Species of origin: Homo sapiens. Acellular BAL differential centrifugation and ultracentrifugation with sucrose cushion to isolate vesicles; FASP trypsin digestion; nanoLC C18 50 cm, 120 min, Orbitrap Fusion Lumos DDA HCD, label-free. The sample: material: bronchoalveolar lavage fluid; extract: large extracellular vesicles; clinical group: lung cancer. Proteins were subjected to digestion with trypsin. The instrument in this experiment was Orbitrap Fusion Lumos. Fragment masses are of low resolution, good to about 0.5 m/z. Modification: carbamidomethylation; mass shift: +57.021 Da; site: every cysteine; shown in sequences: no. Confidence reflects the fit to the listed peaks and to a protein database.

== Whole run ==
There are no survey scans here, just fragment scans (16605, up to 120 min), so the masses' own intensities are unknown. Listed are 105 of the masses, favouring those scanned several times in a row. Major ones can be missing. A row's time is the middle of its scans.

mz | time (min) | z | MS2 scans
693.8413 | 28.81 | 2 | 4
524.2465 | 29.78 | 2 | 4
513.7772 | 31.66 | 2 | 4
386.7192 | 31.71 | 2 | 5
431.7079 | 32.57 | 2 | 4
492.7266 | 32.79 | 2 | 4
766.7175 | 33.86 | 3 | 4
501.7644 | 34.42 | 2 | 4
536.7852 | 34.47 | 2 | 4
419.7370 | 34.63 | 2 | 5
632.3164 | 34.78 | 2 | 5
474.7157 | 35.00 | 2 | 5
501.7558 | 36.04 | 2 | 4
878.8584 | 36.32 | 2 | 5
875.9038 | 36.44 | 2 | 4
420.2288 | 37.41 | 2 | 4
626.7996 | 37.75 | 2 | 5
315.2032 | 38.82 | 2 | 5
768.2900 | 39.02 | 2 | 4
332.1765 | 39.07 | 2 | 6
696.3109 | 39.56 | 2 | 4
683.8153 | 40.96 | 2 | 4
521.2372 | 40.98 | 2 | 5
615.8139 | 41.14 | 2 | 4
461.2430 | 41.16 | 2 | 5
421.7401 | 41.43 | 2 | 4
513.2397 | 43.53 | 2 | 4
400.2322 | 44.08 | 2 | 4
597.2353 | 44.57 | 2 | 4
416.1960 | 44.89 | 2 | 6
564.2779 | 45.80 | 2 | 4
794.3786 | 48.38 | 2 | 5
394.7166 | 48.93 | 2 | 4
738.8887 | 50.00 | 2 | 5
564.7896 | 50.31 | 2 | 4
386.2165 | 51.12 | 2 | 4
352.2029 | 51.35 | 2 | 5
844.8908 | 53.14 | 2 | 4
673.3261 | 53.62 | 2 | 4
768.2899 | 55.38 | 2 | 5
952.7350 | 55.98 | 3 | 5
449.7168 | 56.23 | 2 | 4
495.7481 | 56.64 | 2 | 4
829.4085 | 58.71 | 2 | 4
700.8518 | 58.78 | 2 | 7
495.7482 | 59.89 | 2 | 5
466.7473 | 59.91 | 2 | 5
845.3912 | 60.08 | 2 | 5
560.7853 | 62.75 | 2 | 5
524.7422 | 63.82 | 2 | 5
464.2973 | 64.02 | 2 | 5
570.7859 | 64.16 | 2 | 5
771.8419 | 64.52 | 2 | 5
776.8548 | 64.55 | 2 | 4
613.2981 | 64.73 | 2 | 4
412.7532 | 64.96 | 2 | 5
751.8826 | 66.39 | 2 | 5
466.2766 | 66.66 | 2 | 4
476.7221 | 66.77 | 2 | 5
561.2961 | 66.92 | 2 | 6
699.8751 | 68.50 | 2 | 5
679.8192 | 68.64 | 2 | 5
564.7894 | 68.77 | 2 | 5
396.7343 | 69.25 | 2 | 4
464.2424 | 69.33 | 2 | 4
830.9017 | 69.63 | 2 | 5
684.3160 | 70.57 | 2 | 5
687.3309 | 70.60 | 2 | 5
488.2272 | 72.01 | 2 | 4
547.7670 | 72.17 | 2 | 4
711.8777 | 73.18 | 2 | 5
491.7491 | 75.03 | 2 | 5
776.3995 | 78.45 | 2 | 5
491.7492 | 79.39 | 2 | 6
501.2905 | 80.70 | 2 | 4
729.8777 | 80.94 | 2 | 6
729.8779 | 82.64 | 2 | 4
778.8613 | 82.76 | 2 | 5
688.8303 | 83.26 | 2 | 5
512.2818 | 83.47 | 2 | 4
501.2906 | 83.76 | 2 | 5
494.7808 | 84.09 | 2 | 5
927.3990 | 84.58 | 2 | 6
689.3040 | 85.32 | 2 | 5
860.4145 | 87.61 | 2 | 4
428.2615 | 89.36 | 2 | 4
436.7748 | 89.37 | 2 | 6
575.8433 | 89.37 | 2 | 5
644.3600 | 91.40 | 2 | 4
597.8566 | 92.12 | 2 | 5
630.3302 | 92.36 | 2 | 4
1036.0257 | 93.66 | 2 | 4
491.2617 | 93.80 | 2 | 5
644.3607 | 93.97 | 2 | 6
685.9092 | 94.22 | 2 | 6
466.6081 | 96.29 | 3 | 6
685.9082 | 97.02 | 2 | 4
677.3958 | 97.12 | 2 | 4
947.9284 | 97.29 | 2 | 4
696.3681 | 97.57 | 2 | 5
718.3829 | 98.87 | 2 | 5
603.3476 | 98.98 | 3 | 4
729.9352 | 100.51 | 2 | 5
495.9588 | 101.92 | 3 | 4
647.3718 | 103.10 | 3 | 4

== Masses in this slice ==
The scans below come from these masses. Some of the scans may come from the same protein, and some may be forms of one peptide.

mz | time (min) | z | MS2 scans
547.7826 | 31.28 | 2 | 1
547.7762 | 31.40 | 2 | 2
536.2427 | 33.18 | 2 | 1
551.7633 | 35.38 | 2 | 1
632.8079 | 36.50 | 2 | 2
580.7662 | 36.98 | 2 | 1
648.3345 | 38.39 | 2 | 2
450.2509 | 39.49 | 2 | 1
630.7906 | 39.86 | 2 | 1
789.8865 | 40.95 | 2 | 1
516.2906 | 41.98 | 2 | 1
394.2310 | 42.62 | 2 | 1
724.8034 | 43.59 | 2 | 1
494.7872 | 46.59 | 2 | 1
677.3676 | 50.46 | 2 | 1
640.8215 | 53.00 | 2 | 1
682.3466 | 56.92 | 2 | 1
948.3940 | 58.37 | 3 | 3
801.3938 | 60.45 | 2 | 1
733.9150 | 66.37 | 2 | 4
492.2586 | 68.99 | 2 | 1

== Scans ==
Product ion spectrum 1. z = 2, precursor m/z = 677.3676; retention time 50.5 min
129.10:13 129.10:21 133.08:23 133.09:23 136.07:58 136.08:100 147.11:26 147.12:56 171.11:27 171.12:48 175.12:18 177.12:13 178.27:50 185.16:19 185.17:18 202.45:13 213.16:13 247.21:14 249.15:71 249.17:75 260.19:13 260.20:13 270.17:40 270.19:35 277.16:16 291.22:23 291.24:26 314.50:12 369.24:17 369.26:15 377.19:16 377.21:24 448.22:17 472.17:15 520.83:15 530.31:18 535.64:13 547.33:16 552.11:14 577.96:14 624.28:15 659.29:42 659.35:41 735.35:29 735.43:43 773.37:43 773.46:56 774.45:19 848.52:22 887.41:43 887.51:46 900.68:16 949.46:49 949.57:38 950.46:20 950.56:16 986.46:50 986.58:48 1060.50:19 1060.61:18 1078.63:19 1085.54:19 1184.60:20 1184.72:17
Fragment assignments: y1-H2O+ at 129.10; y1+ at 147.12; a2+ at 249.17; b2+ at 277.16; y3+ or a3+ at 377.19; y4+ at 448.22; y5-NH3+ or y10-H2O++ at 530.31; y5+ at 547.33; y7+ at 735.43; y8+ at 848.52; y9+ at 949.46; b10-H2O+ at 1060.61; b10+ at 1078.63
Sequence: YLQTLSTVATEK [99%]
Protein: Stomatin-like protein 3 (STOML3, Q8TAV4)

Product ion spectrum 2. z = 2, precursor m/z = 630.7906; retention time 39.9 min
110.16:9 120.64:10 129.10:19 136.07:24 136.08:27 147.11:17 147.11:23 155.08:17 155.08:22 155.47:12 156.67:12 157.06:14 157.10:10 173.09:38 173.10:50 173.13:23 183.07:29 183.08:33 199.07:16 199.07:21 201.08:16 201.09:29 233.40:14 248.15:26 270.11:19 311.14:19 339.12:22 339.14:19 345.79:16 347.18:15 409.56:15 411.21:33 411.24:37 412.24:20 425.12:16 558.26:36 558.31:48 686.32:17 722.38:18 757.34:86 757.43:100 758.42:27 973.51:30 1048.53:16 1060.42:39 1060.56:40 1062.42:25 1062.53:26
Fragment assignments: y1-H2O+ at 129.10; immonium Y at 136.08; y1+ at 147.11; a2+ at 173.10; b2-H2O+ at 183.08; b2+ at 201.09; y2+ at 248.15; b3-H2O+ at 270.11; a4+ at 347.18; y3+ at 411.24; y4+ at 558.31; y5+ at 686.32; y6+ at 757.43; y6+ M+1 at 758.42; y8+ at 973.51; y9+ at 1060.56
Sequence: EASSEAQFYTK [99%]
Protein: BPI fold-containing family B member 1 (BPIFB1, Q8TDL5)

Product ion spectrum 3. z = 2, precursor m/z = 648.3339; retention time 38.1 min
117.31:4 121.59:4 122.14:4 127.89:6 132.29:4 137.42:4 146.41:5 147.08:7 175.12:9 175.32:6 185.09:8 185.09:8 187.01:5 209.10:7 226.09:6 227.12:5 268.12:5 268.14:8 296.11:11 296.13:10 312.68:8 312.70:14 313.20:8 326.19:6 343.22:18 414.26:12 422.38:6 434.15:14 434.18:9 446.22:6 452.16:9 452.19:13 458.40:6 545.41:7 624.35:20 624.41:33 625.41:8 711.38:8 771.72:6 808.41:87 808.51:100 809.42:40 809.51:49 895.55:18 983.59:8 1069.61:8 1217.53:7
Fragment assignments: y1+ at 175.12; b2-H2O+ at 209.10; b2+ at 227.12; b3-H2O+ at 296.11; y6++ at 312.70; y3-NH3+ at 326.19; y3+ at 343.22; y4+ at 414.26; y6+ at 624.41; y6+ M+1 at 625.41; y7+ at 711.38; y8+ at 808.51; y8+ M+1 at 809.42; y9+ at 895.55; y11+ at 1069.61
Sequence: EPSSSPSPLAPAR [99%]
Protein: Radial spoke head protein 4 homolog A (RSPH4A, Q5TD94)

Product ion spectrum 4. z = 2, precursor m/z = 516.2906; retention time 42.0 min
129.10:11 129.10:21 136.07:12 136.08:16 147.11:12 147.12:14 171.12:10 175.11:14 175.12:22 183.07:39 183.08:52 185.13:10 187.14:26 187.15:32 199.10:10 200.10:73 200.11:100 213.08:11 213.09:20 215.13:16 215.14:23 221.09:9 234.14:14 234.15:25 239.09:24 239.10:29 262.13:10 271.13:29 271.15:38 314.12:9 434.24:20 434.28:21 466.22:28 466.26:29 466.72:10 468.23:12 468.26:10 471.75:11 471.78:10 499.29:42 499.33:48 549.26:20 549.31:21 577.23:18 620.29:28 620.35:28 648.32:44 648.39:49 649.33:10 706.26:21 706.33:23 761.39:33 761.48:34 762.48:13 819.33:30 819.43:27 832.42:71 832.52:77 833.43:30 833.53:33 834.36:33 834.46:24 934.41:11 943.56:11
Fragment assignments: y1-H2O+ at 129.10; y1+ at 147.12; b2-NH3+ at 183.08; b2+ at 200.11; y2+ at 234.15; b3+ at 271.15; y4+ at 434.28; b5-NH3+ at 466.26; y5+ at 549.31; y6+ at 648.39; y6+ M+1 at 649.33; y7+ at 761.48; y7+ M+1 at 762.48; y8+ at 832.52; y8+ M+1 at 833.43; y9-NH3+ at 943.56
Sequence: AQAIVDSISK [99%]
Protein: Dynein axonemal heavy chain 5 (DNAH5, Q8TE73)

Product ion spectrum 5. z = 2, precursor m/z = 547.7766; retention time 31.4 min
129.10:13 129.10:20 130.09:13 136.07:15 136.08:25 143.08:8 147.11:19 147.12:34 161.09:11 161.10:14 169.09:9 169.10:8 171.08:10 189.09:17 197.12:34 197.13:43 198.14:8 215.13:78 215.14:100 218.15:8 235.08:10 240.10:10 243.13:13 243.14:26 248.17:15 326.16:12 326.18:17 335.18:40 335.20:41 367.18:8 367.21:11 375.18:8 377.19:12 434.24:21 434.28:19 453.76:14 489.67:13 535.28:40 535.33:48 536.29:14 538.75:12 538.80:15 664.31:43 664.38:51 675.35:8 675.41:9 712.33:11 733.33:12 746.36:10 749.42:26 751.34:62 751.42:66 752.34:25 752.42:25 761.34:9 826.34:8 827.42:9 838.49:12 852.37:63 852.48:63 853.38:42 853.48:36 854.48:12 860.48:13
Fragment assignments: y1-H2O+ at 129.10; y1+ at 147.12; a2+ at 215.14; b2+ at 243.14; y2+ at 248.17; b3-H2O+ at 326.18; y3+ at 335.20; y7-H2O++ at 367.18; y4+ at 434.24; y5+ at 535.33; y5+ M+1 at 536.29; precursor-H2O++ at 538.80; y6+ at 664.38; y7-H2O+ at 733.33; y7+ at 751.42; y7+ M+1 at 752.34; y8+ at 852.37
Sequence: ELTSETVSTK [90%]
Protein: DPY30 domain-containing protein 2 (DYDC2, Q96IM9)

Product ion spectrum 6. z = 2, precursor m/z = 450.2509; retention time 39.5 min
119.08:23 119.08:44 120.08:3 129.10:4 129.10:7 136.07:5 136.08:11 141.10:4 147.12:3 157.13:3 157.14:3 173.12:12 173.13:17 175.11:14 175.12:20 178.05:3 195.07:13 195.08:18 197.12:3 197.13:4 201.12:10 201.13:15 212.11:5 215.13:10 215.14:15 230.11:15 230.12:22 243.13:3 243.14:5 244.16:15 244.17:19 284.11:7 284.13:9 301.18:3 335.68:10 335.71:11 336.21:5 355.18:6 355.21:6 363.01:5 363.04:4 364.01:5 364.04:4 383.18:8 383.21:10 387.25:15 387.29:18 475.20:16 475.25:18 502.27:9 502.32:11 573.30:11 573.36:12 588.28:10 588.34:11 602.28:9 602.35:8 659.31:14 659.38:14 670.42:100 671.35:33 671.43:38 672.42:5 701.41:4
Fragment assignments: y1-H2O+ at 157.14; y1+ at 175.12; b2-H2O+ at 212.11; b2+ at 230.12; y6++ at 335.71; y3+ at 387.29; y4+ at 502.32; y5+ at 573.36; y6+ at 670.42; y6+ M+1 at 671.35
Sequence: TQPADVLR [99%]
Protein: Ropporin-1-like protein (ROPN1L, Q96C74)

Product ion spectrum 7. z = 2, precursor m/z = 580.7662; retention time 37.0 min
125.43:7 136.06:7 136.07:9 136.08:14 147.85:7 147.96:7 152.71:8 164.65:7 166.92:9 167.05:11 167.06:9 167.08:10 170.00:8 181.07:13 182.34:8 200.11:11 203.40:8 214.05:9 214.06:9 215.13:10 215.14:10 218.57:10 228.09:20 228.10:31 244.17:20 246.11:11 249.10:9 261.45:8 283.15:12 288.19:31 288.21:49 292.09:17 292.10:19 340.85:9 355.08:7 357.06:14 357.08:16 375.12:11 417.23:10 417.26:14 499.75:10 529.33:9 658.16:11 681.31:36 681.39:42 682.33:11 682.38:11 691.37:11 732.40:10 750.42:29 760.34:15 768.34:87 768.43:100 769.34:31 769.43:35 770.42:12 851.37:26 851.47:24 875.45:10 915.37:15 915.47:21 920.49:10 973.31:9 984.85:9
Fragment assignments: immonium Y at 136.08; b3-H2O+ at 228.10; b3+ at 246.11; y2+ at 288.21; b4-H2O+ at 375.12; y3+ at 417.26; y5+ at 681.39; y5+ M+1 at 682.33; y6-H2O+ at 750.42; y6+ at 768.43; y6+ M+1 at 769.34; y7+ at 915.47
Sequence: SGTM(+15.99)STYELR [99%]
Protein: Calpain-9 (CAPN9, O14815)

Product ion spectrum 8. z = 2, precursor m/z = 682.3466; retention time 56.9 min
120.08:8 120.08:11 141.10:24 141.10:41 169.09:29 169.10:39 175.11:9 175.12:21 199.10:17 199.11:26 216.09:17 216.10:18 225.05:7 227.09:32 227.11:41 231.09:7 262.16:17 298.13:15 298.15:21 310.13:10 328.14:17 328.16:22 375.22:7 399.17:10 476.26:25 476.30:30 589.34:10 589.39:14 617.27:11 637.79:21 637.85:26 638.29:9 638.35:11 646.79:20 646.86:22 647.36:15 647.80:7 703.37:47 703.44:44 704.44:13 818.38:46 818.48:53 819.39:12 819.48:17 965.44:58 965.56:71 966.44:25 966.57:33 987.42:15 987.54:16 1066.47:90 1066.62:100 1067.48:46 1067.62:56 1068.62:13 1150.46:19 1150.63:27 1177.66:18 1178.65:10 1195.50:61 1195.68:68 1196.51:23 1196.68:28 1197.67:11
Fragment assignments: immonium F at 120.08; a2+ at 141.10; b2+ at 169.10; y1+ at 175.12; y2+ at 262.16; b3+ at 298.15; y3+ at 375.22; b4+ at 399.17; y4+ at 476.30; y5+ at 589.39; y11++ at 646.86; y6+ at 703.37; y7+ at 818.48; y7+ M+1 at 819.39; y8+ at 965.56; y8+ M+1 at 966.44; y9+ at 1066.62; y9+ M+1 at 1067.48; y10+ at 1195.68; y10+ M+1 at 1196.51
Sequence: APETFDNITISR [99%]
Protein: Sodium-dependent phosphate transport protein 2B (SLC34A2, O95436)

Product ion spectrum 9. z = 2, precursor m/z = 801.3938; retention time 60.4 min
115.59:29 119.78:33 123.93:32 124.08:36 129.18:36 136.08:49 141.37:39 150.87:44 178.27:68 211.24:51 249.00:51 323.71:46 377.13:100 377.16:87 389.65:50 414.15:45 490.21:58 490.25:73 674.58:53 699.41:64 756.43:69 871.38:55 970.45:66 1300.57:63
Fragment assignments: immonium Y at 136.08; y5+ at 699.41; y6+ at 756.43; y7+ at 871.38; y8+ at 970.45; y11+ at 1300.57
Sequence: DSVTTQVDGVVYYR [90%]
Protein: Stomatin-like protein 3 (STOML3, Q8TAV4)

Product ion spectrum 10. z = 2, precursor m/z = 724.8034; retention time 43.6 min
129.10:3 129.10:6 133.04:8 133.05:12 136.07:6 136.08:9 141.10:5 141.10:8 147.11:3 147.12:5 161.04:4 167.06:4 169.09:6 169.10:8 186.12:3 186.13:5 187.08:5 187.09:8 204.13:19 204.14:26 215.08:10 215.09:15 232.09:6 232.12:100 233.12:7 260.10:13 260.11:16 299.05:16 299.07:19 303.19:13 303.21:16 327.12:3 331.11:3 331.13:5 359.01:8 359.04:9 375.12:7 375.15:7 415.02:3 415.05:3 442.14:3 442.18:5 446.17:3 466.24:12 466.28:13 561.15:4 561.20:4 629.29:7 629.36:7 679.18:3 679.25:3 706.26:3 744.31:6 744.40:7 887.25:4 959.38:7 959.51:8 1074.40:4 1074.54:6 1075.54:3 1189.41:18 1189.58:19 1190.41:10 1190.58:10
Fragment assignments: y1-H2O+ at 129.10; a1+ at 133.05; immonium Y at 136.08; y1+ at 147.12; y2-H2O+ at 186.13; y2-NH3+ at 187.09; y2+ at 204.14; a2+ at 232.12; b2+ at 260.11; y3+ at 303.21; b3+ at 375.15; y4+ at 466.28; y5+ at 629.29; y6+ at 744.40; y8+ at 959.51; y9+ at 1074.54; y9+ M+1 at 1075.54; y10+ at 1189.58; y10+ M+1 at 1190.41
Sequence: CVDDSQDYYVGK [99%]
Protein: Prostate stem cell antigen (PSCA, O43653)

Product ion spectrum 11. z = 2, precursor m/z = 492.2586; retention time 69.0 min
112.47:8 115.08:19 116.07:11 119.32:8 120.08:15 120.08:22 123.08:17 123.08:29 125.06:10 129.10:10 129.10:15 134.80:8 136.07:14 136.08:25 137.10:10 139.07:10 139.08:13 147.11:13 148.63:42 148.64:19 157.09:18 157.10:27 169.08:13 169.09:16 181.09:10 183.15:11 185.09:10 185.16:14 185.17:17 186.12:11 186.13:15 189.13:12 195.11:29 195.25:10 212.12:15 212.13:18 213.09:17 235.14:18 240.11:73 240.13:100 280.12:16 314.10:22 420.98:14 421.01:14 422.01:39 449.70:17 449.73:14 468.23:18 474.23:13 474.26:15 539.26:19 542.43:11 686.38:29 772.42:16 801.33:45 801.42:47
Fragment assignments: none
Sequence: no peptide assigned

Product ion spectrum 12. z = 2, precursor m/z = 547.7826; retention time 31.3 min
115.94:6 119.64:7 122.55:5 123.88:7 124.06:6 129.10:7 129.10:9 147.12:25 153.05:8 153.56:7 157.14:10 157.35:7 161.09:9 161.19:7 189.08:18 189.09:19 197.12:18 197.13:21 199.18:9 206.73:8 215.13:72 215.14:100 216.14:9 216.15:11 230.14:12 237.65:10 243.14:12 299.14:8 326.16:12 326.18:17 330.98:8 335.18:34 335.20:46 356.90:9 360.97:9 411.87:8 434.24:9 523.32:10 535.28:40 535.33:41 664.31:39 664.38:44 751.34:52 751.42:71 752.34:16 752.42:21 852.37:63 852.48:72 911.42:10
The same precursor as scan 5 and at about the same time. The peaks in common include scan 5's b2+, y1+, y3+, y4+, y5+, y6+, y7+ and y8+.
Fragment assignments: y1-H2O+ at 129.10; y1+ at 147.12; a2+ at 215.14; y2-H2O+ at 230.14; b2+ at 243.14; b3-H2O+ at 326.18; y3+ at 335.20; y4+ at 434.24; y5+ at 535.33; y6+ at 664.38; y7+ at 751.42; y7+ M+1 at 752.34; y8+ at 852.48
Sequence: ELTSETVSTK [99%]
Protein: DPY30 domain-containing protein 2 (DYDC2, Q96IM9)

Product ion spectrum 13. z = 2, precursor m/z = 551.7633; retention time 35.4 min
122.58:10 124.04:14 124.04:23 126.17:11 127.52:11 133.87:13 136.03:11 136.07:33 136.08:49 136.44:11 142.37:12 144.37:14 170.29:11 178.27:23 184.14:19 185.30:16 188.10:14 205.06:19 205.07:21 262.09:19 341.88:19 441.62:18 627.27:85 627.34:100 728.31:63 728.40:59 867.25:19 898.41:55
Fragment assignments: b2+ at 205.07; b3+ at 262.09; y5+ at 627.34; y6+ at 728.31; y8+ at 898.41
Sequence: GM(+15.99)GLTPEEPR [90%]
Protein: FYN-binding protein 2 (FYB2, Q5VWT5)

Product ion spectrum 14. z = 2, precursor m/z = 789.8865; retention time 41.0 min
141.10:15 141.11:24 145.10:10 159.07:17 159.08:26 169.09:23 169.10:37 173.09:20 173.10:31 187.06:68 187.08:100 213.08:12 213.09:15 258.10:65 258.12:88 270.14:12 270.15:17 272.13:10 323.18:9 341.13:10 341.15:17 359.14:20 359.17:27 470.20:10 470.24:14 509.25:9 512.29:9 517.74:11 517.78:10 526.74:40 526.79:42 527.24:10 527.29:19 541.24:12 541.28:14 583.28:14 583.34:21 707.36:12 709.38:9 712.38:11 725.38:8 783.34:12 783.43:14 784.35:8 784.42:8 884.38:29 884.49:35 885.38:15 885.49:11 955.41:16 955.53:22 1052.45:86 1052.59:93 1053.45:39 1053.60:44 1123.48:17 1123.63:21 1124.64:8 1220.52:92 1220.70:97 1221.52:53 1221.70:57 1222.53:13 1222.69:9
Fragment assignments: none
Sequence: unassigned

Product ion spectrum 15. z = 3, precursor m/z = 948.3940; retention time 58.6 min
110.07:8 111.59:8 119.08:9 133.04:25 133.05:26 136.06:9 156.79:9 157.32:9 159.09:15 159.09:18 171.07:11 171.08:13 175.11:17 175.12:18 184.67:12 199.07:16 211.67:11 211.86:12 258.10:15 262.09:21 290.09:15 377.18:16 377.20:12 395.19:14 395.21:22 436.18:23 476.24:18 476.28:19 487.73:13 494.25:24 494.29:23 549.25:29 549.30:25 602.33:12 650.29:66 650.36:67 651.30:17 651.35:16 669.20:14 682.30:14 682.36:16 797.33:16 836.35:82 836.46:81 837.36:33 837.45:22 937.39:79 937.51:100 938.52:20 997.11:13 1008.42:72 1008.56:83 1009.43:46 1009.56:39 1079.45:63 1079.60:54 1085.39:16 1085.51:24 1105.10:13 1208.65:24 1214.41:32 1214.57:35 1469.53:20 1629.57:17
Fragment assignments: immonium H at 110.07; immonium W at 159.09; y1+ at 175.12; b4-H2O+ at 377.18; b4+ at 395.21; y3+ at 436.18; b5-H2O+ at 476.28; b5+ at 494.25; y4+ at 549.25; y5+ at 650.36; y5+ M+1 at 651.30; b7+ at 682.36; b8+ at 797.33; y6+ at 836.35; y7+ at 937.51; y7+ M+1 at 938.52; y8+ at 1008.56; y8+ M+1 at 1009.43; y9+ at 1079.45; b10+ at 1085.51; y10+ at 1208.65; b11+ at 1214.57; y12+ at 1469.53; y13+ at 1629.57
Sequence: VGHTVGMDCQECTCEAATWTLTCR [99%]
Protein: Mucin-5AC (MUC5AC, P98088)

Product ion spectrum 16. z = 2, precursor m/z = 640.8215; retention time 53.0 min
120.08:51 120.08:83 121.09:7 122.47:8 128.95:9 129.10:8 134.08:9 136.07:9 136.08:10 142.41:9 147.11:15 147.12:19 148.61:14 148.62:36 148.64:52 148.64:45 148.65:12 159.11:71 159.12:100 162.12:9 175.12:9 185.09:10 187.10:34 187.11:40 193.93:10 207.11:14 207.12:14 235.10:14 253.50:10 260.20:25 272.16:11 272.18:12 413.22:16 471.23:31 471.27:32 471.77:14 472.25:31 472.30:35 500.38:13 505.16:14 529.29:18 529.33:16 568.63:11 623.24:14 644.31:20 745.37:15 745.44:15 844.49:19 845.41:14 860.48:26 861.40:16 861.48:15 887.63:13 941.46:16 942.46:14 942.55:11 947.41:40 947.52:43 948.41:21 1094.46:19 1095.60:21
Fragment assignments: immonium F at 120.08; y1-H2O+ at 129.10; y1+ at 147.12; a2+ at 159.12; b2+ at 187.11; y2+ at 260.20; y4+ at 472.30; y6+ at 644.31; y7+ at 745.44; y8+ at 860.48; y8+ M+1 at 861.40; y9+ at 947.52; y9+ M+1 at 948.41; y10+ at 1094.46
Sequence: SVFSDTATPDIK [99%]
Protein: Calcium and integrin-binding protein 1 (CIB1, Q99828)

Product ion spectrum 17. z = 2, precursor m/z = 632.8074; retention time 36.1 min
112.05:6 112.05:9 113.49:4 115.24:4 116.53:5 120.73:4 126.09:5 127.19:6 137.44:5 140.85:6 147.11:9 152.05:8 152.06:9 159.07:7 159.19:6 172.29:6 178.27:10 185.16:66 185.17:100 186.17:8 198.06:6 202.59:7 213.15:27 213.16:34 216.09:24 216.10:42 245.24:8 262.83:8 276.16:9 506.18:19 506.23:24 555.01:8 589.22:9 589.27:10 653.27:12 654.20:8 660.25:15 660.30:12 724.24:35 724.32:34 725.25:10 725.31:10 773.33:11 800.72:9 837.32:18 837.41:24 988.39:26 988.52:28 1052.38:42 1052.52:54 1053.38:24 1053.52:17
Fragment assignments: y1+ at 147.11; a2+ at 185.17; b2+ at 213.16; y2+ at 276.16; y4+ at 506.23; y5+ at 653.27; y6+ at 724.24; y7+ at 837.41; y9+ at 1052.52; y9+ M+1 at 1053.38
Sequence: VISQIAM(+15.99)N(+0.98)DEK [95%]
Protein: Sodium-dependent phosphate transport protein 2B (SLC34A2, O95436)

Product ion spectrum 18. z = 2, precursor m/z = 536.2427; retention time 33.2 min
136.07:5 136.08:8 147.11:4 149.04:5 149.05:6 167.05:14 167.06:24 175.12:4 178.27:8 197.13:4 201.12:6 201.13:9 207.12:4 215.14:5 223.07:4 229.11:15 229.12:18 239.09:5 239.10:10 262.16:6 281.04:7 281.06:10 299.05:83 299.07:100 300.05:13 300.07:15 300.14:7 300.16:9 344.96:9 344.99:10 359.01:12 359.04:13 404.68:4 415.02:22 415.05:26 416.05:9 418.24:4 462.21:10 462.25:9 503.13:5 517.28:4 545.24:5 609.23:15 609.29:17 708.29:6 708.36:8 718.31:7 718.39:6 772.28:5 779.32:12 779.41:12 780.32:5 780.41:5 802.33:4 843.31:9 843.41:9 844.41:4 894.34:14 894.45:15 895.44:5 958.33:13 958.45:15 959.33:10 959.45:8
Fragment assignments: immonium Y at 136.08; y1+ at 175.12; a2+ at 201.13; b2+ at 229.12; y2+ at 262.16; b3+ at 300.16; y4+ at 462.21; y5+ at 609.29; y6+ at 772.28; y7+ at 843.41; y7+ M+1 at 844.41; y8+ at 958.45; y8+ M+1 at 959.33
Sequence: IDAYM(+15.99)AQ(+0.98)SR [90%]
Protein: Band 3 anion transport protein (SLC4A1, P02730)

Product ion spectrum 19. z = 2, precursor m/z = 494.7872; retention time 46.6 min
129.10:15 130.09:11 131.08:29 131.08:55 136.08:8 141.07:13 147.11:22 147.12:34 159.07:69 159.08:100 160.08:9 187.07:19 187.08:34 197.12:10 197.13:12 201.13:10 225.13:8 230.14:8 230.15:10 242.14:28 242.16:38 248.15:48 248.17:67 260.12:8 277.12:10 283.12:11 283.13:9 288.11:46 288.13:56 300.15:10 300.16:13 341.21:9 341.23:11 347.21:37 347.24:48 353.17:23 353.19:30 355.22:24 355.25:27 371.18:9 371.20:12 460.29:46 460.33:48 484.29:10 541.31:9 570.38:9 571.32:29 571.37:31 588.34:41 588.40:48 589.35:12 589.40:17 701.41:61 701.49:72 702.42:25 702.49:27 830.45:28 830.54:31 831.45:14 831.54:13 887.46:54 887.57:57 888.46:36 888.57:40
Fragment assignments: y1-H2O+ at 129.10; a2+ at 131.08; b2-H2O+ at 141.07; y1+ at 147.12; b2+ at 159.08; y2-H2O+ at 230.15; y2+ at 248.17; a3+ at 260.12; b3+ at 288.13; y3+ at 347.24; y4+ at 460.33; y5-H2O+ at 570.38; y5-NH3+ at 571.32; y5+ at 588.40; y5+ M+1 at 589.35; y6+ at 701.49; y6+ M+1 at 702.42; y7+ at 830.54; y7+ M+1 at 831.45; y8+ at 887.57; y8+ M+1 at 888.46
Sequence: TGELQLVTK [99%]
Protein: Cadherin-related family member 3 (CDHR3, Q6ZTQ4)

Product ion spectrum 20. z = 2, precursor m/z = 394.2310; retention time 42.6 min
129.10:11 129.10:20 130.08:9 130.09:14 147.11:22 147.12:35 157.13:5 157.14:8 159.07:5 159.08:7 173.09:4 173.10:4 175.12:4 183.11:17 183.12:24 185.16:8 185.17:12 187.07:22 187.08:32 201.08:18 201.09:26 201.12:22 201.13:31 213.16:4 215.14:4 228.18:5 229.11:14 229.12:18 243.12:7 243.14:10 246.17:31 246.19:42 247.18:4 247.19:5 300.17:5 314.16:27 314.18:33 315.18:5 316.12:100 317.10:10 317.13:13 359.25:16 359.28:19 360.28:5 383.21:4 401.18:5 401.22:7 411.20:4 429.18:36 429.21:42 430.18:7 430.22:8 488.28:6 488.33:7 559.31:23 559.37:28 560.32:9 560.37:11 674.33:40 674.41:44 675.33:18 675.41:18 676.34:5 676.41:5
Fragment assignments: y1-H2O+ at 129.10; y1+ at 147.12; a2+ at 201.13; y2-H2O+ at 228.18; b2+ at 229.12; y2+ at 246.19; b3+ at 300.17; y3+ at 359.28; y3+ M+1 at 360.28; a4+ at 401.22; b4-H2O+ at 411.20; b4+ at 429.21; b4+ M+1 at 430.18; y4+ at 488.33; y5+ at 559.37; y5+ M+1 at 560.32; y6+ at 674.41; y6+ M+1 at 675.33
Sequence: LDAELVK [90%]; GLEELVK [5%]
More than one peptide fits the precursor and some of the fragments.
Protein: Charged multivesicular body protein 5 (CHMP5, Q9NZZ3)

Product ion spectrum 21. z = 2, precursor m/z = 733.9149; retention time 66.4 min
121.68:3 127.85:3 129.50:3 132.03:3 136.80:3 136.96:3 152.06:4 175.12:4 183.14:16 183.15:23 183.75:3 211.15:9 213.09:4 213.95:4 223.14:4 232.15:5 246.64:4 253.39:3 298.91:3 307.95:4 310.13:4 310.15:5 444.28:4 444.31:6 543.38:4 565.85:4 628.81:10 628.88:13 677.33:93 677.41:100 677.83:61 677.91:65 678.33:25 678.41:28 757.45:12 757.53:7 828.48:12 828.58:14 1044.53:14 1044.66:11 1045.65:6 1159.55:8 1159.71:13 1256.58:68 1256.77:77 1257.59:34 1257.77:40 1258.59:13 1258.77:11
Fragment assignments: y1+ at 175.12; a2+ at 183.15; b2+ at 211.15; y2+ at 232.15; y4+ at 444.31; y5+ at 543.38; y12++ at 628.88; y13++ at 677.41; y7+ at 757.45; y8+ at 828.58; y10+ at 1044.53; y11+ at 1159.71; y12+ at 1256.77; y12+ M+1 at 1257.59
Sequence: IPPDSEATLVLVGR [99%]
Protein: Band 3 anion transport protein (SLC4A1, P02730)

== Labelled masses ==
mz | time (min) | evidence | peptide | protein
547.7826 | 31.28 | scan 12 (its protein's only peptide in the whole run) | ELTSETVSTK | DYDC2 (rests on one peptide)
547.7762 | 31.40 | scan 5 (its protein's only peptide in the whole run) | ELTSETVSTK | DYDC2 (rests on one peptide)
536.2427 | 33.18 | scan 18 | IDAYM(+15.99)AQ(+0.98)SR | SLC4A1
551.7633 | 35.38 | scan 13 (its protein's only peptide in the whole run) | GM(+15.99)GLTPEEPR | FYB2 (rests on one peptide)
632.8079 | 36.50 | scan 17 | VISQIAM(+15.99)N(+0.98)DEK | SLC34A2
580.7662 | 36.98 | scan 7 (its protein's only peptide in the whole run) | SGTM(+15.99)STYELR | CAPN9 (rests on one peptide)
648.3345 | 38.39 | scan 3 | EPSSSPSPLAPAR | RSPH4A
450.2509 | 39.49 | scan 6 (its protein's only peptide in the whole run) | TQPADVLR | ROPN1L (rests on one peptide)
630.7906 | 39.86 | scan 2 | EASSEAQFYTK | BPIFB1
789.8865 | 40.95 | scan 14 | unlabelled | -
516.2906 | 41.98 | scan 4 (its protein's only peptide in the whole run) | AQAIVDSISK | DNAH5 (rests on one peptide)
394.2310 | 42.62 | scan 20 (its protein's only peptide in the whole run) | LDAELVK | CHMP5 (rests on one peptide)
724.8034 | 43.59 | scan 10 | CVDDSQDYYVGK | PSCA
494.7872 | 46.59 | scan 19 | TGELQLVTK | CDHR3
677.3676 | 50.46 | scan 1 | YLQTLSTVATEK | STOML3
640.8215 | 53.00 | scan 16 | SVFSDTATPDIK | CIB1
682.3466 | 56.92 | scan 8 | APETFDNITISR | SLC34A2
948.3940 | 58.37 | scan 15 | VGHTVGMDCQECTCEAATWTLTCR | MUC5AC
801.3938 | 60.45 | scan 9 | DSVTTQVDGVVYYR | STOML3
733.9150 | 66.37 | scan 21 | IPPDSEATLVLVGR | SLC4A1
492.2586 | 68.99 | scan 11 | unlabelled | -

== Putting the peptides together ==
- Scans 1 and 9: 2 peptides of Stomatin-like protein 3 (STOML3, Q8TAV4). These scans cover residues 109-122 and 249-260 of its 291 residues.
- Scans 8 and 17: 2 peptides of Sodium-dependent phosphate transport protein 2B (SLC34A2, O95436). These scans cover residues 282-292 and 661-672 of its 690 residues.
- Scans 18 and 21: 2 peptides of Band 3 anion transport protein (SLC4A1, P02730). These scans cover residues 220-233 and 296-304 of its 911 residues.